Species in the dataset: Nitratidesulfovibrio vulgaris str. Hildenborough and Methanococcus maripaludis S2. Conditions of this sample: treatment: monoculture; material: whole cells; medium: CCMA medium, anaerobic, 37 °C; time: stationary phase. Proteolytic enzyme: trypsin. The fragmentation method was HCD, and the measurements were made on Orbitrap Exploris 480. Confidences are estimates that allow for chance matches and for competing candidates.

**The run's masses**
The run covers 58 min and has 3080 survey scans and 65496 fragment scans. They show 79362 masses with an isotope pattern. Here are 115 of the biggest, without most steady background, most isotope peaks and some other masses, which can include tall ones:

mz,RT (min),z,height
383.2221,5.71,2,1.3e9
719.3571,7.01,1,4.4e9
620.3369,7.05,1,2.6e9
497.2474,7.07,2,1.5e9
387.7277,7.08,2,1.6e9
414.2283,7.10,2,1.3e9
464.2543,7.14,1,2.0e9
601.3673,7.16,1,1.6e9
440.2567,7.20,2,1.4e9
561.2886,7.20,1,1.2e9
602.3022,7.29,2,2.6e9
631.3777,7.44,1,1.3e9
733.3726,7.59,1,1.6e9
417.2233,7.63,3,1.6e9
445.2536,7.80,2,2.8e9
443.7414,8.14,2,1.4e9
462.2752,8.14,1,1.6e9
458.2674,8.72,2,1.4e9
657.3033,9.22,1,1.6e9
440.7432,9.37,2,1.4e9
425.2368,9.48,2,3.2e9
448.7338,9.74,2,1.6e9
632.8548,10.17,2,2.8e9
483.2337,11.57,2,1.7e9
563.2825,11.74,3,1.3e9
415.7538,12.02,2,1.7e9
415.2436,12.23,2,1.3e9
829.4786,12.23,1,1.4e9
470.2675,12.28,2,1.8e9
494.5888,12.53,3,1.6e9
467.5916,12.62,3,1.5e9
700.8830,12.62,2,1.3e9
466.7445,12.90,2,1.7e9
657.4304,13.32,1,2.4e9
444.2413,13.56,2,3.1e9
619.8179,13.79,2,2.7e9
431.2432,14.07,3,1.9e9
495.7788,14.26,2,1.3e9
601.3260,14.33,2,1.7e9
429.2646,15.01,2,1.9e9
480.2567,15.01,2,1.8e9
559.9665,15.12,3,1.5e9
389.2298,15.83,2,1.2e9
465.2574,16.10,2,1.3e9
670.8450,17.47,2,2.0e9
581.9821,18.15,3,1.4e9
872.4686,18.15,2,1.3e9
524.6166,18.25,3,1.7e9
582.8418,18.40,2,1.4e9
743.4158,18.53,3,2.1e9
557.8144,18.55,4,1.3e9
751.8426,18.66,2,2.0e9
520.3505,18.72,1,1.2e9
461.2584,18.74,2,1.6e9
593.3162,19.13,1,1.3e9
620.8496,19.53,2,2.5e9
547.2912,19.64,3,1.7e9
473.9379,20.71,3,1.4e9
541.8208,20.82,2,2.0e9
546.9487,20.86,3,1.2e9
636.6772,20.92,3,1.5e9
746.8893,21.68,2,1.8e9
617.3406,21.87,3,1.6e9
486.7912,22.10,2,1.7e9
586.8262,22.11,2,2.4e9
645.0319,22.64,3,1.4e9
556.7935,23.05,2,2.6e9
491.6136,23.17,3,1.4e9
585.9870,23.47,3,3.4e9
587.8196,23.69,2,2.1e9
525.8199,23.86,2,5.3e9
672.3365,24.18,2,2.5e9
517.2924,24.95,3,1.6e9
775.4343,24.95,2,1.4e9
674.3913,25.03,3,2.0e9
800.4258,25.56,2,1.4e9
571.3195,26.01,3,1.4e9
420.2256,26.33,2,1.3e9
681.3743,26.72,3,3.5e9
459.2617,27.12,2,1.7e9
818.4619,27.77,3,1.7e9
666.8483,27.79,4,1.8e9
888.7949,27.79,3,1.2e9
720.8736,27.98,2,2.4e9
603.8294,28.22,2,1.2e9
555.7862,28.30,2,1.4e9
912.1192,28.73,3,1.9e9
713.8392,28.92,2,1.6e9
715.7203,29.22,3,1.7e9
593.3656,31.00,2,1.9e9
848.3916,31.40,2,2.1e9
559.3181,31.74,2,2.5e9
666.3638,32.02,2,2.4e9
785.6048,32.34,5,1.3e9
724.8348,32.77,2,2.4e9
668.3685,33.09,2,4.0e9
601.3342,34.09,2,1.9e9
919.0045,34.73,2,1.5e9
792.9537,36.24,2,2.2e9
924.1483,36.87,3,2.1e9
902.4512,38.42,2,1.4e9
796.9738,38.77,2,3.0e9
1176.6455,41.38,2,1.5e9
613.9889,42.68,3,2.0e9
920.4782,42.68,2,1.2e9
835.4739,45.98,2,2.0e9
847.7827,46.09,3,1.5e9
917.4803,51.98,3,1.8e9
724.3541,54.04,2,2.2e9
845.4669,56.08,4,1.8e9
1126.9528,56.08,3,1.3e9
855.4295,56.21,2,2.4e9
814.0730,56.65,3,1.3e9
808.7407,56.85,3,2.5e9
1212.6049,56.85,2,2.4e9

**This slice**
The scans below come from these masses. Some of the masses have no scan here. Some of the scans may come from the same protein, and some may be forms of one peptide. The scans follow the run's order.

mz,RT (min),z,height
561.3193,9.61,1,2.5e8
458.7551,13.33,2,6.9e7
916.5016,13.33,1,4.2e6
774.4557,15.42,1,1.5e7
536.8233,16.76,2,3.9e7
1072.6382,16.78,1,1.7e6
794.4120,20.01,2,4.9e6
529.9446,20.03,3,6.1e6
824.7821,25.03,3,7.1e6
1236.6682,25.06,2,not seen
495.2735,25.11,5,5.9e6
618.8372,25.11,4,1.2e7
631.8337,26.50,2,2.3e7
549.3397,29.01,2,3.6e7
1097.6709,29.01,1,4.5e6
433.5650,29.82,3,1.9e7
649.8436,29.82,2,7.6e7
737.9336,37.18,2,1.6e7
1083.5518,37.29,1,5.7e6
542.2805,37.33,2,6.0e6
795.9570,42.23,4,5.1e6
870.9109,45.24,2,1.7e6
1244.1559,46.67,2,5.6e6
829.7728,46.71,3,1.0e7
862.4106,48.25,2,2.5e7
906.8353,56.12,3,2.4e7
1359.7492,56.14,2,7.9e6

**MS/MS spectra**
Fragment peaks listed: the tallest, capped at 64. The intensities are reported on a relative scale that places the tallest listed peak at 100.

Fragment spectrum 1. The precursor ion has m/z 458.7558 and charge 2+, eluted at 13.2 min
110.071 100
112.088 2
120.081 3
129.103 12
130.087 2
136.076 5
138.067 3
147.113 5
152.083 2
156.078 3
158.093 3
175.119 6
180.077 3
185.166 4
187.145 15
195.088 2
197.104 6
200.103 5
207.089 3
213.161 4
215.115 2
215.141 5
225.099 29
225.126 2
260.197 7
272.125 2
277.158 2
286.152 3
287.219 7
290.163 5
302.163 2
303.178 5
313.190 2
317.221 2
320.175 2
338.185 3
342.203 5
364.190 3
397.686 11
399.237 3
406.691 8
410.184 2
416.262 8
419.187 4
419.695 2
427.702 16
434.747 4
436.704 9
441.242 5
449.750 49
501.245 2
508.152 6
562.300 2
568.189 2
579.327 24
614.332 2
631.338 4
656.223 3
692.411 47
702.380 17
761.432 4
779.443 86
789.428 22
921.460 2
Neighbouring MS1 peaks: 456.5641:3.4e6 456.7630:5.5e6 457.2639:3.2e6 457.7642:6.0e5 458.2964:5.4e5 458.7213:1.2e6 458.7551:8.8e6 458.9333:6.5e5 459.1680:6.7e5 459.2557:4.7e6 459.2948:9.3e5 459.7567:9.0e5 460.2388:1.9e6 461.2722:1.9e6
Assigned peaks: 175.12 y1, 303.18 y3, 416.26 y4, 579.33 y5, 290.16 y5²⁺, 692.41 y6, 779.44 y7, 225.10 b2, 338.19 b3, 501.25 b4, 614.33 b5, 158.09 y1-NH3, 215.12 y2-NH3, 286.15 y3-NH3, 399.24 y4-NH3, 562.30 y5-NH3, 761.43 y7-H2O, 207.09 b2-H2O, 320.18 b3-H2O, 197.10 a2, 449.75 p-H2O²⁺, 277.16 int(LY), 364.19 int(SLY), 110.07 Imm-H, 112.09 Imm-R-NH3, 136.08 Imm-Y
Leading candidate: HSLYLAGR - very strong
Protein: Aspartokinase (lysC, Q6LYH4)

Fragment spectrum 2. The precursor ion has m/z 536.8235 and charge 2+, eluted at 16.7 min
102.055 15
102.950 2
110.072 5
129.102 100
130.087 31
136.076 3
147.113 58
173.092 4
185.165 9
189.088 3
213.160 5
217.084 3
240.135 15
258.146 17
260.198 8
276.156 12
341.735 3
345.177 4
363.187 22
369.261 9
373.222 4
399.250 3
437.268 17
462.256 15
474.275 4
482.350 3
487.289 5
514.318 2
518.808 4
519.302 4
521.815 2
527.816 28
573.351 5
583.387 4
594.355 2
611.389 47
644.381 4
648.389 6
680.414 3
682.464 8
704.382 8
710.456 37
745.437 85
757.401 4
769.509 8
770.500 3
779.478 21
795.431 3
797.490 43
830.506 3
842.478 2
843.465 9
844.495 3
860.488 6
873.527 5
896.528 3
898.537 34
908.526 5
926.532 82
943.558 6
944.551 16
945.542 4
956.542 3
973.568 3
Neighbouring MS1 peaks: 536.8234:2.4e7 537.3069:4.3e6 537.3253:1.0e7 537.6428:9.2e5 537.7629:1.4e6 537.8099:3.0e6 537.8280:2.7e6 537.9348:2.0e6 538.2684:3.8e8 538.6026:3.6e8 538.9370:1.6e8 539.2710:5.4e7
Assigned peaks: 147.11 y1, 276.16 y2, 363.19 y3, 462.26 y4, 704.38 y6, 860.49 y7, 973.57 y8, 487.29 y8²⁺, 213.16 b2, 369.26 b3, 482.35 b4, 611.39 b5, 710.46 b6, 797.49 b7, 399.25 b7²⁺, 926.53 b8, 129.10 y1-H2O, 130.09 y1-NH3, 258.15 y2-H2O, 345.18 y3-H2O, 842.48 y7-H2O, 843.47 y7-NH3, 956.54 y8-NH3, 779.48 b7-H2O, 908.53 b8-H2O, 185.17 a2, 682.46 a6, 898.54 a8, 527.82 p-H2O²⁺, 189.09 int(SE-CO), 217.08 int(SE), 102.06 Imm-E
Leading candidate: VLRLEVSEK - very strong
Protein: Aspartokinase (lysC, Q6LYH4)

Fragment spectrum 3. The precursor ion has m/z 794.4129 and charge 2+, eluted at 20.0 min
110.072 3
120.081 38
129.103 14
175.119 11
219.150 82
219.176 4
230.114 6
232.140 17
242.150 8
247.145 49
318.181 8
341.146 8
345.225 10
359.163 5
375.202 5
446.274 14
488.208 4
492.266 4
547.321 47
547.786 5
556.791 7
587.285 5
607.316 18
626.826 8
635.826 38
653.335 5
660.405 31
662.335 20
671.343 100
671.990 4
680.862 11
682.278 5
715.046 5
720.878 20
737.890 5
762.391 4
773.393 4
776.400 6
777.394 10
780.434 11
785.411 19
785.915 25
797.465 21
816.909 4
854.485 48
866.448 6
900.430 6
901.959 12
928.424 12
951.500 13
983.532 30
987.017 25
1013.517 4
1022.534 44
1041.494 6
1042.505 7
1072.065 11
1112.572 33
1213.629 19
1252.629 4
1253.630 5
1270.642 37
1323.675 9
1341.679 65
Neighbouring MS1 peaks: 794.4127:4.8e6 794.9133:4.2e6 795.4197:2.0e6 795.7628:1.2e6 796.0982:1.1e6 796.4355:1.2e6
Assigned peaks: 175.12 y1, 232.14 y2, 345.23 y3, 446.27 y4, 547.32 y5, 660.41 y6, 797.47 y7, 854.49 y8, 983.53 y9, 492.27 y9²⁺, 1112.57 y10, 556.79 y10²⁺, 1213.63 y11, 607.32 y11²⁺, 1270.64 y12, 635.83 y12²⁺, 1341.68 y13, 671.34 y13²⁺, 720.88 y14²⁺, 247.15 b2, 318.18 b3, 375.20 b4, 928.42 b9, 1041.49 b10, 780.43 y7-NH3, 547.79 y10-H2O²⁺, 1252.63 y12-H2O, 626.83 y12-H2O²⁺, 1323.68 y13-H2O, 662.34 y13-H2O²⁺, 587.29 b6-H2O, 219.15 a2, 900.43 a9, 785.41 p-H2O²⁺, 230.11 int(AGT), 110.07 Imm-H, 120.08 Imm-F, 785.92 p-H2O²⁺ isotope, 1042.51 b10 isotope, 1253.63 y12-H2O isotope
Leading candidate: FVAGTEEGHITTLGR - very strong
Protein: Aspartokinase (lysC, Q6LYH4)

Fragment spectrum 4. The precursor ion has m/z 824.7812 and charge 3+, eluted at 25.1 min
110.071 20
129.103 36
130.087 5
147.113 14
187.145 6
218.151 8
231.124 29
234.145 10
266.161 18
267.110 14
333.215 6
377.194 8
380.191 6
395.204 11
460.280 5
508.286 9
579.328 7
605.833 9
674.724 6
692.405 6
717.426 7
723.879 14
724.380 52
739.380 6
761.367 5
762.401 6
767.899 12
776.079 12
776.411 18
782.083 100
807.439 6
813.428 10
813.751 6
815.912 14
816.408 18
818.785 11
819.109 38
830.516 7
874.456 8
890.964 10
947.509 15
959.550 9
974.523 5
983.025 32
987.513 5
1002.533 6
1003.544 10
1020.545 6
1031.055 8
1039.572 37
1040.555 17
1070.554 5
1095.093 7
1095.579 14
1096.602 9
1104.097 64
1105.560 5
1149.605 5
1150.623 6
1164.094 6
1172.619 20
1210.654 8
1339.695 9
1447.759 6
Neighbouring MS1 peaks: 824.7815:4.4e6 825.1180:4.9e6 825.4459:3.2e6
Assigned peaks: 147.11 y1, 234.15 y2, 333.22 y3, 717.43 y6, 830.52 y7, 959.55 y8, 1096.60 y9, 1210.65 y10, 605.83 y10²⁺, 1339.70 y11, 762.40 y13²⁺, 890.96 y15²⁺, 947.51 y16²⁺, 983.03 y17²⁺, 1039.57 y18²⁺, 1104.10 y19²⁺, 1172.62 y20²⁺, 782.08 y20³⁺, 266.16 b2, 395.20 b3, 508.29 b4, 579.33 b5, 692.41 b6, 1020.55 b9, 1070.55 b18²⁺, 129.10 y1-H2O, 130.09 y1-NH3, 974.52 y17-NH3²⁺, 1031.06 y18-NH3²⁺, 1095.09 y19-H2O²⁺, 1095.58 y19-NH3²⁺, 1164.09 y20-NH3²⁺, 377.19 b3-H2O, 1002.53 b9-H2O, 818.79 p-H2O³⁺, 819.11 p-NH3³⁺, 267.11 int(HE), 380.19 int(HEI), 110.07 Imm-H
Leading candidate: KHEIAIEQAIENHEIRVEVSK - very strong
Protein: Aspartokinase (lysC, Q6LYH4)

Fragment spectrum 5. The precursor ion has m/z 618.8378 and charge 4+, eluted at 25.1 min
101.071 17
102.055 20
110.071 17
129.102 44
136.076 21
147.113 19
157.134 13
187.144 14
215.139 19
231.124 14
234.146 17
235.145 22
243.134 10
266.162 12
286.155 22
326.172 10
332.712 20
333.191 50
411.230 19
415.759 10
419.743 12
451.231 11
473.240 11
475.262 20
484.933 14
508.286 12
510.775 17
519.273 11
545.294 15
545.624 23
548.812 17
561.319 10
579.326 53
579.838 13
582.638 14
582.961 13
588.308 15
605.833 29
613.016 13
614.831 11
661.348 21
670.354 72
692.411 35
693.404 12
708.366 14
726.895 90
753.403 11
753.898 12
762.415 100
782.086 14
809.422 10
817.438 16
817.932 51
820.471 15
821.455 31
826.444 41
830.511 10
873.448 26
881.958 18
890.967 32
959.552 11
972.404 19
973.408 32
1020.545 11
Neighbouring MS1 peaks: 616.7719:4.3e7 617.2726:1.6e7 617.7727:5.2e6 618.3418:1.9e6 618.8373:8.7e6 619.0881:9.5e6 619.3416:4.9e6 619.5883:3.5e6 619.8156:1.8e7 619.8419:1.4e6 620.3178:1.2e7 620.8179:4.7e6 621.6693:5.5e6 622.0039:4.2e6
The same neutral mass as scan 4, in a different charge state and at about the same time. The peaks in common include scan 4's y1, y2, y7, y8, y10²⁺, y13²⁺, y15²⁺ and y20³⁺.
Assigned peaks: 147.11 y1, 234.15 y2, 830.51 y7, 415.76 y7²⁺, 959.55 y8, 548.81 y9²⁺, 605.83 y10²⁺, 670.35 y11²⁺, 726.90 y12²⁺, 484.93 y12³⁺, 762.42 y13²⁺, 826.44 y14²⁺, 890.97 y15²⁺, 782.09 y20³⁺, 266.16 b2, 508.29 b4, 579.33 b5, 692.41 b6, 821.46 b7, 411.23 b7²⁺, 475.26 b8²⁺, 1020.55 b9, 510.78 b9²⁺, 129.10 y1-H2O, 661.35 y11-H2O²⁺, 753.40 y13-H2O²⁺, 753.90 y13-NH3²⁺, 817.44 y14-H2O²⁺, 817.93 y14-NH3²⁺, 881.96 y15-H2O²⁺, 215.14 int(EI-CO), 243.13 int(EI), 451.23 int(HEIA), 101.07 Imm-Q, 102.06 Imm-E, 110.07 Imm-H
Leading candidate: KHEIAIEQAIENHEIRVEVSK - very strong
Protein: Aspartokinase (lysC, Q6LYH4)

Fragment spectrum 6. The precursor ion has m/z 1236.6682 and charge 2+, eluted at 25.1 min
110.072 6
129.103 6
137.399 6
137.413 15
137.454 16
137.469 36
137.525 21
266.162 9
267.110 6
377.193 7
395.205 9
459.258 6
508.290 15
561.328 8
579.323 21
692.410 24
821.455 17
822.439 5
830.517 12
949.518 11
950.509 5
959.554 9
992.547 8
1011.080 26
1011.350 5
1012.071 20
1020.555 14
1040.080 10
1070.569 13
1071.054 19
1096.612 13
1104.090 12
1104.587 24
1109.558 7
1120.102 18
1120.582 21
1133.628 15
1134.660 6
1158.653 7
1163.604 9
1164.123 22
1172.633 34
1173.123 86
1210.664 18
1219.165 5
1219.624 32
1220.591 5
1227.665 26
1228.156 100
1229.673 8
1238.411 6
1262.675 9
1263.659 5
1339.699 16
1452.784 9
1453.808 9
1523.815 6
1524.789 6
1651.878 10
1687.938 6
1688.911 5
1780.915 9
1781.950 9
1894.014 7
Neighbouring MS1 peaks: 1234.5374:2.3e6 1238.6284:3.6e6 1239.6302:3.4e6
The same neutral mass as scan 4, at another charge and at about the same time. Shared peaks include that scan's b18²⁺, y7, y8, y9, y10, y11, y19²⁺ and y20²⁺.
Assigned peaks: 561.33 y5, 830.52 y7, 959.55 y8, 1096.61 y9, 1210.66 y10, 1339.70 y11, 1452.78 y12, 1523.82 y13, 1651.88 y14, 1780.92 y15, 1894.01 y16, 1104.09 y19²⁺, 1172.63 y20²⁺, 266.16 b2, 395.21 b3, 508.29 b4, 579.32 b5, 692.41 b6, 821.46 b7, 949.52 b8, 1020.56 b9, 1133.63 b10, 1262.68 b11, 1070.57 b18²⁺, 1120.10 b19²⁺, 1163.60 b20²⁺, 129.10 y1-H2O, 1164.12 y20-NH3²⁺, 377.19 b3-H2O, 1227.67 p-H2O²⁺, 1228.16 p-NH3²⁺, 267.11 int(HE), 110.07 Imm-H, 1104.59 y19²⁺ isotope
Leading candidate: KHEIAIEQAIENHEIRVEVSK - very strong
Protein: Aspartokinase (lysC, Q6LYH4)

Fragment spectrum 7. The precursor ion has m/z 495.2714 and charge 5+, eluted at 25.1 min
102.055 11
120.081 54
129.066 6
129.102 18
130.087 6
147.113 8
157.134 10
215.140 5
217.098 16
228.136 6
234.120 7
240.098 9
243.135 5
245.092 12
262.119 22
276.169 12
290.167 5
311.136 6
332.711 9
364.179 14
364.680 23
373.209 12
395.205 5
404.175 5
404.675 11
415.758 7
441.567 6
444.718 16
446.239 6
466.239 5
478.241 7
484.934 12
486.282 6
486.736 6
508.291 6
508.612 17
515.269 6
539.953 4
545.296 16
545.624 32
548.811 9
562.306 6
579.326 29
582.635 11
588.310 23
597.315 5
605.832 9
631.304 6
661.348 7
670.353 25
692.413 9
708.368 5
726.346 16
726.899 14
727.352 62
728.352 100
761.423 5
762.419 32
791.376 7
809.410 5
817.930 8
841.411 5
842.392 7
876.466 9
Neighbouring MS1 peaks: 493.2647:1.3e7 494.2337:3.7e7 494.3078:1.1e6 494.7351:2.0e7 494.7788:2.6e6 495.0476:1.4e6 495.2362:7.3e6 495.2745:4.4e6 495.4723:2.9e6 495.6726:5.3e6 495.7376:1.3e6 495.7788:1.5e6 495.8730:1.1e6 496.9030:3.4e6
Same neutral mass as scan 4, at another charge and at about the same time. Shared peaks include scan 4's b3, b4, b5, b6, y1, y10²⁺ and y13²⁺.
Assigned peaks: 147.11 y1, 415.76 y7²⁺, 548.81 y9²⁺, 605.83 y10²⁺, 670.35 y11²⁺, 726.90 y12²⁺, 484.93 y12³⁺, 762.42 y13²⁺, 508.61 y13³⁺, 395.21 b3, 508.29 b4, 579.33 b5, 290.17 b5²⁺, 692.41 b6, 129.10 y1-H2O, 130.09 y1-NH3, 597.32 y10-NH3²⁺, 661.35 y11-H2O²⁺, 817.93 y14-NH3²⁺, 562.31 b5-NH3, 102.06 Imm-E
Leading candidate: KHEIAIEQAIENHEIRVEVSK - very strong
Protein: Aspartokinase (lysC, Q6LYH4)

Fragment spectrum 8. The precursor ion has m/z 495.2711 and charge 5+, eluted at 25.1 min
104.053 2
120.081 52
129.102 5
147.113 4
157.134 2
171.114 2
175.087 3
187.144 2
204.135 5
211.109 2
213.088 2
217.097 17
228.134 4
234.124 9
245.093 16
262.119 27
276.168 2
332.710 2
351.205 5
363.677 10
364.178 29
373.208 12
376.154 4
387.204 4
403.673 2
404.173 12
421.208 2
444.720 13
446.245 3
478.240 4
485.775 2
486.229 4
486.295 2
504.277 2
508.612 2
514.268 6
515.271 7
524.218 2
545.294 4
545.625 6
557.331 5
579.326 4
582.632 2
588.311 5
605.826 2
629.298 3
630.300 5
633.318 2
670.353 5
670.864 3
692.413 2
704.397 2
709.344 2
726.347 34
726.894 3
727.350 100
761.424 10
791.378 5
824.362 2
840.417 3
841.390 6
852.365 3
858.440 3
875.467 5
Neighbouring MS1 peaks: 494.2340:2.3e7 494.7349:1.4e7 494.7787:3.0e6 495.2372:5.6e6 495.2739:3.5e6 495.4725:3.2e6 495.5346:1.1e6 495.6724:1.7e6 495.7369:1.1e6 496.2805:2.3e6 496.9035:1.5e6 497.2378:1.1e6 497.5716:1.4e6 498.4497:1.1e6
Same precursor as scan 7 and at about the same time. Shared peaks include scan 7's b5, b6, y1, y10²⁺, y11²⁺, y12²⁺ and y13³⁺.
Assigned peaks: 147.11 y1, 605.83 y10²⁺, 670.35 y11²⁺, 726.89 y12²⁺, 508.61 y13³⁺, 579.33 b5, 692.41 b6, 129.10 y1-H2O
Leading candidate: KHEIAIEQAIENHEIRVEVSK - strong
Protein: Aspartokinase (lysC, Q6LYH4)
Likely also present: LNGFAIPEK (2+, m/z 494.78): 228.13 b2, 373.21 y3, 486.30 y4, 557.33 y5, 704.40 y6, 761.42 y7, 875.47 y8

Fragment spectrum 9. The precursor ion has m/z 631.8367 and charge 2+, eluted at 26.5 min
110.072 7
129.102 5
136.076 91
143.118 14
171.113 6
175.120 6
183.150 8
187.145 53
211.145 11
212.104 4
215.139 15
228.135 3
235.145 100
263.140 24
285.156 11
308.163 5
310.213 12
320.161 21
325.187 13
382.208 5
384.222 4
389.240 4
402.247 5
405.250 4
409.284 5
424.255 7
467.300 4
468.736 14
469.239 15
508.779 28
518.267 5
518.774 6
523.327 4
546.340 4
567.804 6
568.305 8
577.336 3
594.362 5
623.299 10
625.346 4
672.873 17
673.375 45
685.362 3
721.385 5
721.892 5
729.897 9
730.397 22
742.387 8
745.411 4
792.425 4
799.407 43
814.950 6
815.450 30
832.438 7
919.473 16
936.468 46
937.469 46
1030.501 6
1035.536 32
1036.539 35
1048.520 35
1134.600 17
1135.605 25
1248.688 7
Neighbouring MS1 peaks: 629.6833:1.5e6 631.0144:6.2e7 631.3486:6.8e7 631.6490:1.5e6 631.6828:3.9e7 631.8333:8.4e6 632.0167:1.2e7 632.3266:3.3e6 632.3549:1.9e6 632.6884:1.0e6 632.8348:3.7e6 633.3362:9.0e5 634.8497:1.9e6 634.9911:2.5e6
Assigned peaks: 389.24 y3, 745.41 y6, 832.44 y7, 919.47 y8, 1048.52 y9, 215.14 b2, 129.10 y1-H2O, 1030.50 y9-H2O, 187.15 a2
Leading candidate: TIESSINELEK - weak
Protein: Aspartokinase (lysC, Q6LYH4), if the peptide is right
Likely also present: YVGINPIVVHGGGPEINR (3+, m/z 631.02): 175.12 y1, 263.14 b2, 320.16 b3, 402.25 y3, 685.36 y6, 742.39 y7, 799.41 y8, 936.47 y9, 1035.54 y10, 1134.60 y11

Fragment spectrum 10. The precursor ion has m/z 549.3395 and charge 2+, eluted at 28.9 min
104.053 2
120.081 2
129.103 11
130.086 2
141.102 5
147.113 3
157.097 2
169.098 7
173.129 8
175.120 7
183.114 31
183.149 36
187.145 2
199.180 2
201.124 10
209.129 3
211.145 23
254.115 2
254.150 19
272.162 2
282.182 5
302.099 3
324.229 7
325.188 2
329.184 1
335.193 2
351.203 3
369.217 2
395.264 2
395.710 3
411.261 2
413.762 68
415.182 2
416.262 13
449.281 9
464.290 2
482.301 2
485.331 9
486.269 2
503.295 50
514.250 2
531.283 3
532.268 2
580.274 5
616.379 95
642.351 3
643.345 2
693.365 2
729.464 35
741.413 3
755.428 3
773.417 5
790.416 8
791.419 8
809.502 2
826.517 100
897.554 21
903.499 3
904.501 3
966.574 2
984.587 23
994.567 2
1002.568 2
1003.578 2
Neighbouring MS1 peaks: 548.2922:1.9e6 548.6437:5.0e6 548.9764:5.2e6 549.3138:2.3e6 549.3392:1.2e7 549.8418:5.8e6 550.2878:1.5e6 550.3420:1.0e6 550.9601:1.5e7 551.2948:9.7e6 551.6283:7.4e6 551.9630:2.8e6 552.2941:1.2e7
Assigned peaks: 175.12 y1, 416.26 y4, 503.30 y5, 616.38 y6, 729.46 y7, 826.52 y8, 413.76 y8²⁺, 897.55 y9, 449.28 y9²⁺, 984.59 y10, 201.12 b2, 272.16 b3, 369.22 b4, 482.30 b5, 486.27 y5-NH3, 966.57 y10-H2O, 183.11 b2-H2O, 254.15 b3-H2O, 351.20 b4-H2O, 464.29 b5-H2O, 173.13 a2, 141.10 int(AP-CO), 169.10 int(AP), 183.15 int(PI-CO), 211.15 int(PI), 282.18 int(API), 324.23 int(PIL), 329.18 int(LSGA), 395.26 int(APIL), 411.26 int(PILS)
Leading candidate: LSAPILSGAIR - very strong
Protein: Aspartokinase (lysC, Q6LYH4)
Likely also present: VGDELKVLPINMSTK (3+, m/z 548.64): 147.11 y1, 157.10 b2, 335.19 y3, 514.25 b5, 580.27 y5, 642.35 b6, 693.37 y6, 741.41 b7, 790.42 y7, 903.50 y8, 1002.57 y9

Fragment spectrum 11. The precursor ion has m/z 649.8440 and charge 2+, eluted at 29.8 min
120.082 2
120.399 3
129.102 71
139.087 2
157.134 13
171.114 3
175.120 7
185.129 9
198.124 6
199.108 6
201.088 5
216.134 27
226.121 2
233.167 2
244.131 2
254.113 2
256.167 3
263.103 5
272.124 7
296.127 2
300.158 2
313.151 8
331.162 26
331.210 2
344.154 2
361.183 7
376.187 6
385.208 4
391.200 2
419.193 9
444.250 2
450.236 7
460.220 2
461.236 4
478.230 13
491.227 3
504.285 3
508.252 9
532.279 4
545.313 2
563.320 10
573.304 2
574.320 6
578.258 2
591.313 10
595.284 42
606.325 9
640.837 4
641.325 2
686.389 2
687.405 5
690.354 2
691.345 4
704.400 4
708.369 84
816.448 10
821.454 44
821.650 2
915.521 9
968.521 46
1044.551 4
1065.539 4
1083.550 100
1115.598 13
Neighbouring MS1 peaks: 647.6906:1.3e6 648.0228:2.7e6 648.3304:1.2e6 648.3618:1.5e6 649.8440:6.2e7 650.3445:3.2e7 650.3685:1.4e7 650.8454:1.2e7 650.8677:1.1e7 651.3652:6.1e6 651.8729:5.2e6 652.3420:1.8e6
Assigned peaks: 175.12 y1, 361.18 y3, 508.25 y4, 595.28 y5, 708.37 y6, 821.45 y7, 968.52 y8, 1083.55 y9, 606.33 y10²⁺, 216.13 b2, 331.16 b3, 478.23 b4, 591.31 b5, 704.40 b6, 344.15 y3-NH3, 491.23 y4-NH3, 578.26 y5-NH3, 690.35 y6-H2O, 691.35 y6-NH3, 1065.54 y9-H2O, 198.12 b2-H2O, 199.11 b2-NH3, 313.15 b3-H2O, 460.22 b4-H2O, 573.30 b5-H2O, 686.39 b6-H2O, 461.24 b8-NH3²⁺, 450.24 a4, 563.32 a5, 640.84 p-H2O²⁺, 641.33 p-NH3²⁺, 244.13 int(KD), 263.10 int(DF), 376.19 int(DFI), 391.20 int(KDF), 504.29 int(KDFI), 120.08 Imm-F
Leading candidate: SKDFILSFGER - very strong
Protein: Aspartokinase (lysC, Q6LYH4)
Likely also present: AIAEVEILENAK (2+, m/z 650.37): 185.13 b2, 256.17 b3, 385.21 b4, 574.32 y5, 687.41 y6, 816.45 y7, 915.52 y8, 1115.60 y10

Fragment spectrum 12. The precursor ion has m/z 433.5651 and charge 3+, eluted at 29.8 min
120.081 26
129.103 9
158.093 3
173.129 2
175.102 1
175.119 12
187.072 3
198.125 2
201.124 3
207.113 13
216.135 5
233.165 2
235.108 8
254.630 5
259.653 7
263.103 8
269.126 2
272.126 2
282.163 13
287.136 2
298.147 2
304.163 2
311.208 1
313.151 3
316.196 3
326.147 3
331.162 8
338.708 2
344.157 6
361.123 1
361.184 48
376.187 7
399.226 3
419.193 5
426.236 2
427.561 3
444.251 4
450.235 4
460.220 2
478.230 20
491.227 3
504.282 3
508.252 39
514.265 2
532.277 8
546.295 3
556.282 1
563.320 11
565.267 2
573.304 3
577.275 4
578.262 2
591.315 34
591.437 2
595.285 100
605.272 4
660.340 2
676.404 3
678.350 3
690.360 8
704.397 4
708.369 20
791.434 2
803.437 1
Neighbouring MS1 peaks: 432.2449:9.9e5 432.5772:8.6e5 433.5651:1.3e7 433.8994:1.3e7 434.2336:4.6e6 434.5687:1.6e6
The same neutral mass as scan 11, in a different charge state and at about the same time. Recurring here: scan 11's b4, b5, b6, y1, y3, y4, y5 and y6.
Assigned peaks: 175.12 y1, 304.16 y2, 361.18 y3, 508.25 y4, 254.63 y4²⁺, 595.29 y5, 298.15 y5²⁺, 708.37 y6, 216.14 b2, 331.16 b3, 478.23 b4, 591.32 b5, 704.40 b6, 791.43 b7, 158.09 y1-NH3, 287.14 y2-NH3, 344.16 y3-NH3, 491.23 y4-NH3, 577.28 y5-H2O, 578.26 y5-NH3, 690.36 y6-H2O, 803.44 y7-H2O, 198.13 b2-H2O, 313.15 b3-H2O, 460.22 b4-H2O, 573.30 b5-H2O, 450.24 a4, 563.32 a5, 676.40 a6, 427.56 p-H2O³⁺, 173.13 int(LS-CO), 187.07 int(GE), 201.12 int(LS), 207.11 int(SF-CO), 235.11 int(SF), 263.10 int(DF), 376.19 int(DFI), 504.28 int(KDFI), 120.08 Imm-F
Leading candidate: SKDFILSFGER - very strong
Protein: Aspartokinase (lysC, Q6LYH4)

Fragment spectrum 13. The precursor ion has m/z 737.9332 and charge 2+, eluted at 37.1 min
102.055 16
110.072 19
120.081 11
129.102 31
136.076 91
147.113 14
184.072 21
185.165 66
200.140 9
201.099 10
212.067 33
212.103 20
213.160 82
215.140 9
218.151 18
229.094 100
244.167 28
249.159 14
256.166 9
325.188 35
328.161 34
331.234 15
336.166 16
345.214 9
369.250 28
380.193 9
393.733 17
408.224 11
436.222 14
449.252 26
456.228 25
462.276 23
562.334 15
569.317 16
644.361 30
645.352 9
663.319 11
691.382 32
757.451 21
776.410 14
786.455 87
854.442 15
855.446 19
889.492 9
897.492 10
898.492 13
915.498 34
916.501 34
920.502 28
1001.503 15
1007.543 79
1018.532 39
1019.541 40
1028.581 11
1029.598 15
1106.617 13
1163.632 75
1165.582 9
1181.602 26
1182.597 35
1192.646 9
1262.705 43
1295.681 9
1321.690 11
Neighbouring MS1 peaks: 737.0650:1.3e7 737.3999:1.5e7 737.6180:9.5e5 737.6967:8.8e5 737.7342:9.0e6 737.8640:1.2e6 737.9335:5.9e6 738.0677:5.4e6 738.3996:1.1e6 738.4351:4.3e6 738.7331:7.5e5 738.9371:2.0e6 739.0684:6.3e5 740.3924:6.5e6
Assigned peaks: 147.11 y1, 244.17 y2, 345.21 y3, 644.36 y6, 757.45 y7, 920.50 y8, 1007.54 y9, 1106.62 y10, 1163.63 y11, 1262.71 y12, 213.16 b2, 369.25 b4, 129.10 y1-H2O, 185.17 a2, 256.17 int(VGV), 102.06 Imm-E, 136.08 Imm-Y
Leading candidate: VLVGVSYLGELTPK - very strong
Protein: Aspartokinase (lysC, Q6LYH4)
Likely also present: NNVPTHLIEYIEPNIMIAK (3+, m/z 737.06): 218.15 y2, 229.09 b2, 328.16 b3, 331.23 y3, 462.28 y4, 663.32 b6, 776.41 b7, 786.46 y7, 889.49 b8, 915.50 y8, 1018.53 b9, 1028.58 y9, 1181.60 b10

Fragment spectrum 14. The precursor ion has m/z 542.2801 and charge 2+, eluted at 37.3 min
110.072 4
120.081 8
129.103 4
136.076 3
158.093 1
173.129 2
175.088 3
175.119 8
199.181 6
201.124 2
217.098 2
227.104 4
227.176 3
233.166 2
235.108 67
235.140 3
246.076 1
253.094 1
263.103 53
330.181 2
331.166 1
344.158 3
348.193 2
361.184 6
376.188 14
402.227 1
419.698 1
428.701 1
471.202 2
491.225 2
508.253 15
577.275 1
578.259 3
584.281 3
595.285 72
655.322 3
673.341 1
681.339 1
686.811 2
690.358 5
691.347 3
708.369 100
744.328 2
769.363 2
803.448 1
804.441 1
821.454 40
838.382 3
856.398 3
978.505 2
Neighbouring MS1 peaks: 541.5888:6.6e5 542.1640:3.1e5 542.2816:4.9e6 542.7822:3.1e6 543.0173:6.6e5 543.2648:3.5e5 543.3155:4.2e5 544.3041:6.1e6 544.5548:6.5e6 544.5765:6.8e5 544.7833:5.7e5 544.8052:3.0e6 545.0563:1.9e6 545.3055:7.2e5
Compared with scan 11, the neutral mass is about 215.13 Da lighter. The peaks in common include scan 11's y1, y3, y4, y5, y6 and y7. Moved by the same mass: scan 11's b4 to 263.10 (b2 here), b5 to 376.19 (b3 here).
Assigned peaks: 175.12 y1, 361.18 y3, 508.25 y4, 595.29 y5, 708.37 y6, 821.45 y7, 263.10 b2, 376.19 b3, 158.09 y1-NH3, 344.16 y3-NH3, 491.23 y4-NH3, 577.28 y5-H2O, 578.26 y5-NH3, 690.36 y6-H2O, 691.35 y6-NH3, 803.45 y7-H2O, 402.23 y7-H2O²⁺, 235.11 a2, 348.19 a3, 173.13 int(LS-CO), 199.18 int(IL-CO), 201.12 int(LS), 227.18 int(IL), 120.08 Imm-F
Leading candidate: DFILSFGER - very strong
Protein: Aspartokinase (lysC, Q6LYH4)

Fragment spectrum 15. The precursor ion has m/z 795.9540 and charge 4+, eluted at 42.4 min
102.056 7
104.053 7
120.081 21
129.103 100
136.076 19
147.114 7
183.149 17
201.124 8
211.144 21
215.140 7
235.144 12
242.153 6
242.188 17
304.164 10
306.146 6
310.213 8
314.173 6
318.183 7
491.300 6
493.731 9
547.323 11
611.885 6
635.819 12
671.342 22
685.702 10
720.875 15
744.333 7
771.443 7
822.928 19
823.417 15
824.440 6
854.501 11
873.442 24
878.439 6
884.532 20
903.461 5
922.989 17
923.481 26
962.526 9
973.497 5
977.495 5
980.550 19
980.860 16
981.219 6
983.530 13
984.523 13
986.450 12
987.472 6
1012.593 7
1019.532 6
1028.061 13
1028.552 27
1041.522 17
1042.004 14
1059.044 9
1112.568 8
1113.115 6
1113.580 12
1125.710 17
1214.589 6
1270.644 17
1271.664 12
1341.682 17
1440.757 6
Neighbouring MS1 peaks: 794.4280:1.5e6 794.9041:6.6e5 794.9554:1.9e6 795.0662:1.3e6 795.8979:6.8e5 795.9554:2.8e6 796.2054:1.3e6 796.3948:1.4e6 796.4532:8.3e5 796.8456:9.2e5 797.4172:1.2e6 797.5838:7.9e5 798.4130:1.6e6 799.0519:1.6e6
Assigned peaks: 547.32 y5, 983.53 y9, 1112.57 y10, 1270.64 y12, 635.82 y12²⁺, 1341.68 y13, 671.34 y13²⁺, 1440.76 y14, 720.88 y14²⁺, 822.93 y16²⁺, 873.44 y17²⁺, 922.99 y18²⁺, 1028.06 y20²⁺, 685.70 y20³⁺, 242.19 b2, 1125.71 b10, 611.89 b11²⁺, 1019.53 y20-NH3²⁺, 304.16 int(GFV), 306.15 int(TGF), 310.21 int(PIV), 318.18 int(GFI), 102.06 Imm-E, 120.08 Imm-F, 1113.58 y10 isotope
Leading candidate: IKPLLKDGFIPIVTGFVAGTEEGHITTLGR isolated at M+1 - strong
Protein: Aspartokinase (lysC, Q6LYH4)

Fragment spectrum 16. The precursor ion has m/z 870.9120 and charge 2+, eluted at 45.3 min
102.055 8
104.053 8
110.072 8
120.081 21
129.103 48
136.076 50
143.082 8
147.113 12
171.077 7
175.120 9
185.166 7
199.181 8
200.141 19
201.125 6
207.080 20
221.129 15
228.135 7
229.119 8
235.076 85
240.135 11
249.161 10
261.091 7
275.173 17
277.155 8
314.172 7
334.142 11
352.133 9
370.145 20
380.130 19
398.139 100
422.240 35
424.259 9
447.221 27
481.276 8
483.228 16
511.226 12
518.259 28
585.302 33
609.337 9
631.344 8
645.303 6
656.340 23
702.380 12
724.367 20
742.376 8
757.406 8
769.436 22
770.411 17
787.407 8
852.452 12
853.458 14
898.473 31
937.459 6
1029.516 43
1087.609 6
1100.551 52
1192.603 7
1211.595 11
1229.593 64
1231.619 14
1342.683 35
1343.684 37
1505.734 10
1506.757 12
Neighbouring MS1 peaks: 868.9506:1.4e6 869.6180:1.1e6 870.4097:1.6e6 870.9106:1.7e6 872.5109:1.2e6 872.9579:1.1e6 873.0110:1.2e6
Assigned peaks: 147.11 y1, 275.17 y3, 422.24 y4, 585.30 y5, 656.34 y6, 769.44 y7, 898.47 y8, 1029.52 y9, 1100.55 y10, 1229.59 y11, 1342.68 y12, 1505.73 y13, 235.08 b2, 398.14 b3, 511.23 b4, 129.10 y1-H2O, 200.14 y2-H2O, 201.13 y2-NH3, 1211.60 y11-H2O, 171.08 b2-CH4SO, 334.14 b3-CH4SO, 380.13 b3-H2O, 207.08 a2, 370.15 a3, 483.23 a4, 249.16 int(YI-CO), 261.09 int(ME), 277.16 int(YI), 314.17 int(IEA), 102.06 Imm-E, 104.05 Imm-M, 120.08 Imm-F, 136.08 Imm-Y, 1343.68 y12 isotope
Leading candidate: M[+15.9949]SYIEAMELAYFGAK isolated at M+1 - very strong
Protein: Aspartokinase (lysC, Q6LYH4)

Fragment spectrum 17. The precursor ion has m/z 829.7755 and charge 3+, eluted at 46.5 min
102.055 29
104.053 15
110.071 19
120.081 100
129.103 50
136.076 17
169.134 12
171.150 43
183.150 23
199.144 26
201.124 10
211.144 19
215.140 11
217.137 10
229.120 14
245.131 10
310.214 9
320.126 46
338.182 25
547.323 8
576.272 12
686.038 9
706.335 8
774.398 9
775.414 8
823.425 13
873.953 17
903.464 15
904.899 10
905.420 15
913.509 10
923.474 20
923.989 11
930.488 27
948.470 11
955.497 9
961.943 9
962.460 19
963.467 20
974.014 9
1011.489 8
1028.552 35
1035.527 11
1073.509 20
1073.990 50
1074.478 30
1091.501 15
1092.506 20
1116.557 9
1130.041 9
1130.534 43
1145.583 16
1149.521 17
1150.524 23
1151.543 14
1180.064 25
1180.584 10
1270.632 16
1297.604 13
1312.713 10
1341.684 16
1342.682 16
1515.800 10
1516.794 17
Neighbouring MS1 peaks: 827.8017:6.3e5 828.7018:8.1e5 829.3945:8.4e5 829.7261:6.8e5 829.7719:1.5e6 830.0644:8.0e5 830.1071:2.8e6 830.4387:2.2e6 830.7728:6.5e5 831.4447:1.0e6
Against scan 3, this peptide measures about 899.49 Da heavier. Shared peaks include that scan's y5, y12 and y13.
Assigned peaks: 547.32 y5, 1270.63 y12, 1341.68 y13, 320.13 b3, 102.06 Imm-E, 110.07 Imm-H, 120.08 Imm-F, 1342.68 y13 isotope
Leading candidate: DGFIPIVTGFVAGTEEGHITTLGR - weak
Protein: Aspartokinase (lysC, Q6LYH4), if the peptide is right

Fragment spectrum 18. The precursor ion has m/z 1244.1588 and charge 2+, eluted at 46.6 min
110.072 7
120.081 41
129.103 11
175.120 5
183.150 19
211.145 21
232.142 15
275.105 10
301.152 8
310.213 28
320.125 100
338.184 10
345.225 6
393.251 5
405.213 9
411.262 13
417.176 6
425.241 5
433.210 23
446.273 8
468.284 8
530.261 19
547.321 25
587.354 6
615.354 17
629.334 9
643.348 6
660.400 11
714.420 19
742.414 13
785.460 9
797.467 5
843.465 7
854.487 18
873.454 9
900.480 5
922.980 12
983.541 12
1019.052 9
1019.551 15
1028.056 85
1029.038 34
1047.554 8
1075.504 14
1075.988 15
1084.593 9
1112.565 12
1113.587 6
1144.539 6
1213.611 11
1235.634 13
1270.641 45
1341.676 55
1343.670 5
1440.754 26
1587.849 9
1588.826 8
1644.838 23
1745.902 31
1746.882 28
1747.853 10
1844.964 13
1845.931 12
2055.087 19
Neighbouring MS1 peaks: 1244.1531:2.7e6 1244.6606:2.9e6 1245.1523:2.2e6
Compared with scan 3, this peptide measures about 899.49 Da heavier. Recurring here: that scan's y6, y7, y8, y9, y10, y11, y12 and y13.
Assigned peaks: 175.12 y1, 232.14 y2, 345.23 y3, 446.27 y4, 547.32 y5, 660.40 y6, 797.47 y7, 854.49 y8, 983.54 y9, 1112.57 y10, 1213.61 y11, 1270.64 y12, 1341.68 y13, 1440.75 y14, 1644.84 y16, 1745.90 y17, 873.45 y17²⁺, 1844.96 y18, 922.98 y18²⁺, 2055.09 y20, 1028.06 y20²⁺, 1084.59 y21²⁺, 320.13 b3, 433.21 b4, 530.26 b5, 643.35 b6, 742.41 b7, 843.47 b8, 900.48 b9, 1047.55 b10, 1019.05 y20-H2O²⁺, 1019.55 y20-NH3²⁺, 405.21 a4, 615.35 a6, 714.42 a7, 1235.63 p-NH3²⁺, 183.15 int(IP-CO), 211.15 int(IP), 310.21 int(PIV), 411.26 int(PIVT), 468.28 int(PIVTG), 110.07 Imm-H, 120.08 Imm-F
Leading candidate: DGFIPIVTGFVAGTEEGHITTLGR - very strong
Protein: Aspartokinase (lysC, Q6LYH4)

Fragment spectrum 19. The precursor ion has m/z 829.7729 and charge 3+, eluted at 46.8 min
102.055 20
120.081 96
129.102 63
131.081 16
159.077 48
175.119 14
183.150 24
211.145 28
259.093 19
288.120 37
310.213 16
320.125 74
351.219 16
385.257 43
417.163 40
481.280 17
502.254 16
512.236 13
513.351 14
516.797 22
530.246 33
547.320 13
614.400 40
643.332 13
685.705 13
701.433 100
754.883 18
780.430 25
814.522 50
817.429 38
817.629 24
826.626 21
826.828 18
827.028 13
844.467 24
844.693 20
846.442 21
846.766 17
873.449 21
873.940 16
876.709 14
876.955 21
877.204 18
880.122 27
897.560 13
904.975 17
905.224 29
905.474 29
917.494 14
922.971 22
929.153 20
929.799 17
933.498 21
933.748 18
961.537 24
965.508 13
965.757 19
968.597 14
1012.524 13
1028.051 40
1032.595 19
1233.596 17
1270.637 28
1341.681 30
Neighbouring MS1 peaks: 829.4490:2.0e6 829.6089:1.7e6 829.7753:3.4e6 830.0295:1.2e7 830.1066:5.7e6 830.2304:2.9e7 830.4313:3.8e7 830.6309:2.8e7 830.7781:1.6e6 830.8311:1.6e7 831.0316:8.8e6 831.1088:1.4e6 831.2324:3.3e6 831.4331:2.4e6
The same neutral mass as scan 18, in a different charge state and at about the same time. Recurring here: that scan's b3, y1, y5, y12, y13, y17²⁺, y18²⁺ and y20²⁺.
Assigned peaks: 175.12 y1, 547.32 y5, 1270.64 y12, 1341.68 y13, 873.45 y17²⁺, 922.97 y18²⁺, 1028.05 y20²⁺, 320.13 b3, 780.43 y7-NH3, 965.51 y9-H2O, 288.12 int(GTE), 310.21 int(PIV), 417.16 int(GTEE), 102.06 Imm-E, 120.08 Imm-F
Leading candidate: DGFIPIVTGFVAGTEEGHITTLGR - strong
Protein: Aspartokinase (lysC, Q6LYH4)

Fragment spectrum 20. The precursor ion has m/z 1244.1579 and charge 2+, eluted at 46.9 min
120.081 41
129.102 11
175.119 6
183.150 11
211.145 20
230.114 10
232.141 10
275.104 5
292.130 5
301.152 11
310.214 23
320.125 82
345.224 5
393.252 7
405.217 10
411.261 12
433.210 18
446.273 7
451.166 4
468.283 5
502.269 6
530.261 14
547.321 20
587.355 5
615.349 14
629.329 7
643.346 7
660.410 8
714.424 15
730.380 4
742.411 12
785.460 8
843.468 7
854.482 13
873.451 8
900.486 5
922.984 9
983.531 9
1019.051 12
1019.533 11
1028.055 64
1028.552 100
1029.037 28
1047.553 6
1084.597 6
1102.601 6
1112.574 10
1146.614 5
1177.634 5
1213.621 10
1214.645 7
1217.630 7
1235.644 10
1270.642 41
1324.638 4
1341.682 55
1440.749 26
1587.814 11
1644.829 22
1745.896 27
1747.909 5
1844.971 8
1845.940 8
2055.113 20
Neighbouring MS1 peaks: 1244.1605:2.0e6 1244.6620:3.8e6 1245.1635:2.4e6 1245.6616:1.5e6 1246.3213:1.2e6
The same precursor as scan 18 and at about the same time. Recurring here: that scan's y16, y17, y17²⁺, y18, y18²⁺, y20, y20²⁺ and y21²⁺.
Assigned peaks: 175.12 y1, 232.14 y2, 345.22 y3, 446.27 y4, 547.32 y5, 660.41 y6, 854.48 y8, 983.53 y9, 1112.57 y10, 1213.62 y11, 1270.64 y12, 1341.68 y13, 1440.75 y14, 1587.81 y15, 1644.83 y16, 1745.90 y17, 873.45 y17²⁺, 1844.97 y18, 922.98 y18²⁺, 2055.11 y20, 1028.06 y20²⁺, 1084.60 y21²⁺, 320.13 b3, 433.21 b4, 530.26 b5, 643.35 b6, 742.41 b7, 843.47 b8, 900.49 b9, 1047.55 b10, 1146.61 b11, 1324.64 y13-NH3, 1019.05 y20-H2O²⁺, 1019.53 y20-NH3²⁺, 1177.63 y23-H2O²⁺, 292.13 a3, 405.22 a4, 502.27 a5, 615.35 a6, 714.42 a7, 1235.64 p-NH3²⁺, 183.15 int(IP-CO), 211.15 int(IP), 230.11 int(AGT), 310.21 int(PIV), 411.26 int(PIVT), 468.28 int(PIVTG), 120.08 Imm-F, 1028.55 y20²⁺ isotope
Leading candidate: DGFIPIVTGFVAGTEEGHITTLGR - very strong
Protein: Aspartokinase (lysC, Q6LYH4)

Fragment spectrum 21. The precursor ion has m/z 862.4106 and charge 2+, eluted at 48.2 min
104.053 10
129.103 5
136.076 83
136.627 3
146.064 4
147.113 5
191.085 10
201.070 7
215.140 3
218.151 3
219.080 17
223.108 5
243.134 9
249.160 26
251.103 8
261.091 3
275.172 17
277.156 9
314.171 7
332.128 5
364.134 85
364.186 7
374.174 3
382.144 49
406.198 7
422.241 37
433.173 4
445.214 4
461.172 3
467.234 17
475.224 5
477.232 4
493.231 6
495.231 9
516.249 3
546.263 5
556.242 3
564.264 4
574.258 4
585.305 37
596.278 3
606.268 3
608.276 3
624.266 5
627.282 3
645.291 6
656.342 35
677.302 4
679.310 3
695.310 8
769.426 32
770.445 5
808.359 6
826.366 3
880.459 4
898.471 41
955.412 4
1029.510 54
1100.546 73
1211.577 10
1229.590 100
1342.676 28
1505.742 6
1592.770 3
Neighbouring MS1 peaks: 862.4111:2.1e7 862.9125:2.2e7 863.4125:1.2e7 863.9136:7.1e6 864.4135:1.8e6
Assigned peaks: 147.11 y1, 218.15 y2, 275.17 y3, 422.24 y4, 585.31 y5, 656.34 y6, 769.43 y7, 898.47 y8, 1029.51 y9, 1100.55 y10, 1229.59 y11, 1342.68 y12, 1505.74 y13, 1592.77 y14, 219.08 b2, 382.14 b3, 495.23 b4, 624.27 b5, 695.31 b6, 129.10 y1-H2O, 880.46 y8-H2O, 1211.58 y11-H2O, 201.07 b2-H2O, 364.13 b3-H2O, 677.30 b6-H2O, 191.09 a2, 467.23 a4, 596.28 a5, 215.14 int(IE-CO), 223.11 int(SY-CO), 243.13 int(IE), 249.16 int(YI-CO), 251.10 int(SY), 261.09 int(ME), 277.16 int(YI), 314.17 int(IEA), 332.13 int(EAM), 364.19 int(SYI), 374.17 int(MEL), 406.20 int(YIE), 445.21 int(IEAM), 461.17 int(EAME), 493.23 int(SYIE), 104.05 Imm-M, 136.08 Imm-Y
Leading candidate: MSYIEAMELAYFGAK - very strong
Protein: Aspartokinase (lysC, Q6LYH4)

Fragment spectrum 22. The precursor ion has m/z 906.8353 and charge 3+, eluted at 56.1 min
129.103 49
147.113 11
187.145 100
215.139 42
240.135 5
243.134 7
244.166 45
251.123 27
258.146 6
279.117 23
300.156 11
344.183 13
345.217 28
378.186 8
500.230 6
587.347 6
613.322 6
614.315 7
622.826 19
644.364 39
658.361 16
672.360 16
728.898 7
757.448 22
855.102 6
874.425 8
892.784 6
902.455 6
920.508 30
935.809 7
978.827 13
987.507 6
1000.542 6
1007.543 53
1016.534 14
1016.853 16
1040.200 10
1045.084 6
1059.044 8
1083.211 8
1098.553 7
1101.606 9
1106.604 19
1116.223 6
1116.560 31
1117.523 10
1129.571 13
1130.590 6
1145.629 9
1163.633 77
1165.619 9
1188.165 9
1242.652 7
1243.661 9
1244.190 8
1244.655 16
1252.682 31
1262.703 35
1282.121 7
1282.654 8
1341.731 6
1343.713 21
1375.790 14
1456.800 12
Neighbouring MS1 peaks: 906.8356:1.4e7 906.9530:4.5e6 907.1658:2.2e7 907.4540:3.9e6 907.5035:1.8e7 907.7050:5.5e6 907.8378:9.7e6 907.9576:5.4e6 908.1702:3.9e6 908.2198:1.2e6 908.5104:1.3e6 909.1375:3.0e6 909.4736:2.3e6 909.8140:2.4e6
Relative to scan 13, the neutral mass is about 1243.63 Da heavier. Shared peaks include that scan's y3, y6, y7, y8, y9, y10, y11 and y12. Moved by the same mass: scan 13's b2 to 1456.80 (b13 here).
Assigned peaks: 147.11 y1, 244.17 y2, 345.22 y3, 587.35 y5, 644.36 y6, 757.45 y7, 920.51 y8, 1007.54 y9, 1106.60 y10, 1163.63 y11, 1262.70 y12, 1375.79 y13, 1188.17 y22²⁺, 1252.68 y23²⁺, 215.14 b2, 344.18 b3, 874.43 b8, 987.51 b9, 1116.56 b10, 1244.66 b11, 622.83 b11²⁺, 1343.71 b12, 672.36 b12²⁺, 1456.80 b13, 728.90 b13²⁺, 129.10 y1-H2O, 1145.63 y11-H2O, 1243.66 y23-H2O²⁺, 500.23 b5-H2O, 613.32 b6-H2O, 614.32 b11-NH3²⁺, 187.15 a2, 240.14 int(EK-H2O), 243.13 int(IE), 258.15 int(EK), 300.16 int(LGE)
Leading candidate: TIESSINELEKVLVGVSYLGELTPK - very strong
Protein: Aspartokinase (lysC, Q6LYH4)

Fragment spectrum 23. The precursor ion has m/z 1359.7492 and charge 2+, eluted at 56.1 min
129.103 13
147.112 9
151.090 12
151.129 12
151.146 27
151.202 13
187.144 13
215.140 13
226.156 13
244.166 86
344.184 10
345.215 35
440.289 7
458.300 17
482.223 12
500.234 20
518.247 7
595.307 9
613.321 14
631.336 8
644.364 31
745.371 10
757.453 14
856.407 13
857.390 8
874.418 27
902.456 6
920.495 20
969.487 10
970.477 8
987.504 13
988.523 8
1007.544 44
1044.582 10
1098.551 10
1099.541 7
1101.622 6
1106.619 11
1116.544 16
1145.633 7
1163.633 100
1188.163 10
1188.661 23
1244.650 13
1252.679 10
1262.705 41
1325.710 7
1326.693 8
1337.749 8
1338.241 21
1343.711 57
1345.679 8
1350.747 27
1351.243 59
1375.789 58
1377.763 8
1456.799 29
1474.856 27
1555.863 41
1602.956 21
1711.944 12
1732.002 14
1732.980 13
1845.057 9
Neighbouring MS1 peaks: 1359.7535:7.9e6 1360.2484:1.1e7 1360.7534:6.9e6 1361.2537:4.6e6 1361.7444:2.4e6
The same neutral mass as scan 22, in a different charge state and at about the same time. Recurring here: that scan's y7, y9, y10, y11, y12, y13, y22²⁺ and y23²⁺.
Assigned peaks: 147.11 y1, 244.17 y2, 345.22 y3, 458.30 y4, 644.36 y6, 757.45 y7, 1007.54 y9, 1106.62 y10, 1163.63 y11, 1262.71 y12, 1375.79 y13, 1474.86 y14, 1602.96 y15, 1732.00 y16, 1044.58 y19²⁺, 1188.16 y22²⁺, 1252.68 y23²⁺, 215.14 b2, 344.18 b3, 518.25 b5, 631.34 b6, 745.37 b7, 874.42 b8, 987.50 b9, 1116.54 b10, 1244.65 b11, 1343.71 b12, 1456.80 b13, 1555.86 b14, 1711.94 b16, 129.10 y1-H2O, 226.16 y2-H2O, 440.29 y4-H2O, 1145.63 y11-H2O, 500.23 b5-H2O, 613.32 b6-H2O, 856.41 b8-H2O, 857.39 b8-NH3, 969.49 b9-H2O, 970.48 b9-NH3, 1325.71 b12-H2O, 1326.69 b12-NH3, 187.14 a2, 1350.75 p-H2O²⁺, 1351.24 p-NH3²⁺, 1188.66 y22²⁺ isotope
Leading candidate: TIESSINELEKVLVGVSYLGELTPK - very strong
Protein: Aspartokinase (lysC, Q6LYH4)

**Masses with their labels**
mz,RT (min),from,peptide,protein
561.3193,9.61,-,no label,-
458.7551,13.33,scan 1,HSLYLAGR,lysC
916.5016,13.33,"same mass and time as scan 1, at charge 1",HSLYLAGR,lysC
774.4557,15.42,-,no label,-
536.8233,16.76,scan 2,VLRLEVSEK,lysC
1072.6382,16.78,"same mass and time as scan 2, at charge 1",VLRLEVSEK,lysC
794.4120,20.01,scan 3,FVAGTEEGHITTLGR,lysC
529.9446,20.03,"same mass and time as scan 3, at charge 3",FVAGTEEGHITTLGR,lysC
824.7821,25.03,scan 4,KHEIAIEQAIENHEIRVEVSK,lysC
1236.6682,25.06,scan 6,KHEIAIEQAIENHEIRVEVSK,lysC
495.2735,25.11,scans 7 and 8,KHEIAIEQAIENHEIRVEVSK,lysC
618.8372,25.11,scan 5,KHEIAIEQAIENHEIRVEVSK,lysC
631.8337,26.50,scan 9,TIESSINELEK (uncertain),"lysC, if the peptide is right"
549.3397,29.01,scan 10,LSAPILSGAIR,lysC
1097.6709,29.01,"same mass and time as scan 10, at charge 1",LSAPILSGAIR,lysC
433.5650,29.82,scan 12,SKDFILSFGER,lysC
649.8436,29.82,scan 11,SKDFILSFGER,lysC
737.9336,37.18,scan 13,VLVGVSYLGELTPK,lysC
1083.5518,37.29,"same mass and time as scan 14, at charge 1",DFILSFGER,lysC
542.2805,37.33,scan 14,DFILSFGER,lysC
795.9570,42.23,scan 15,IKPLLKDGFIPIVTGFVAGTEEGHITTLGR isolated at M+1,lysC
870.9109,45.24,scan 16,M[+15.9949]SYIEAMELAYFGAK isolated at M+1,lysC
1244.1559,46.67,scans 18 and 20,DGFIPIVTGFVAGTEEGHITTLGR,lysC
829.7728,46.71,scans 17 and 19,DGFIPIVTGFVAGTEEGHITTLGR,lysC
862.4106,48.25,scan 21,MSYIEAMELAYFGAK,lysC
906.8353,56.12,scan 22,TIESSINELEKVLVGVSYLGELTPK,lysC
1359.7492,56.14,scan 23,TIESSINELEKVLVGVSYLGELTPK,lysC

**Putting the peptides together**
- Scans 1, 2, 3, 4, 5, 6, 7, 8, 10, 11, 12, 13, 14, 15, 16, 18, 19, 20, 21, 22 and 23: 12 peptides of Aspartokinase (lysC, Q6LYH4). These scans cover residues 75-142, 147-154, 169-207 and 252-266 of its 468 residues. Scans 9 and 17 may belong here too.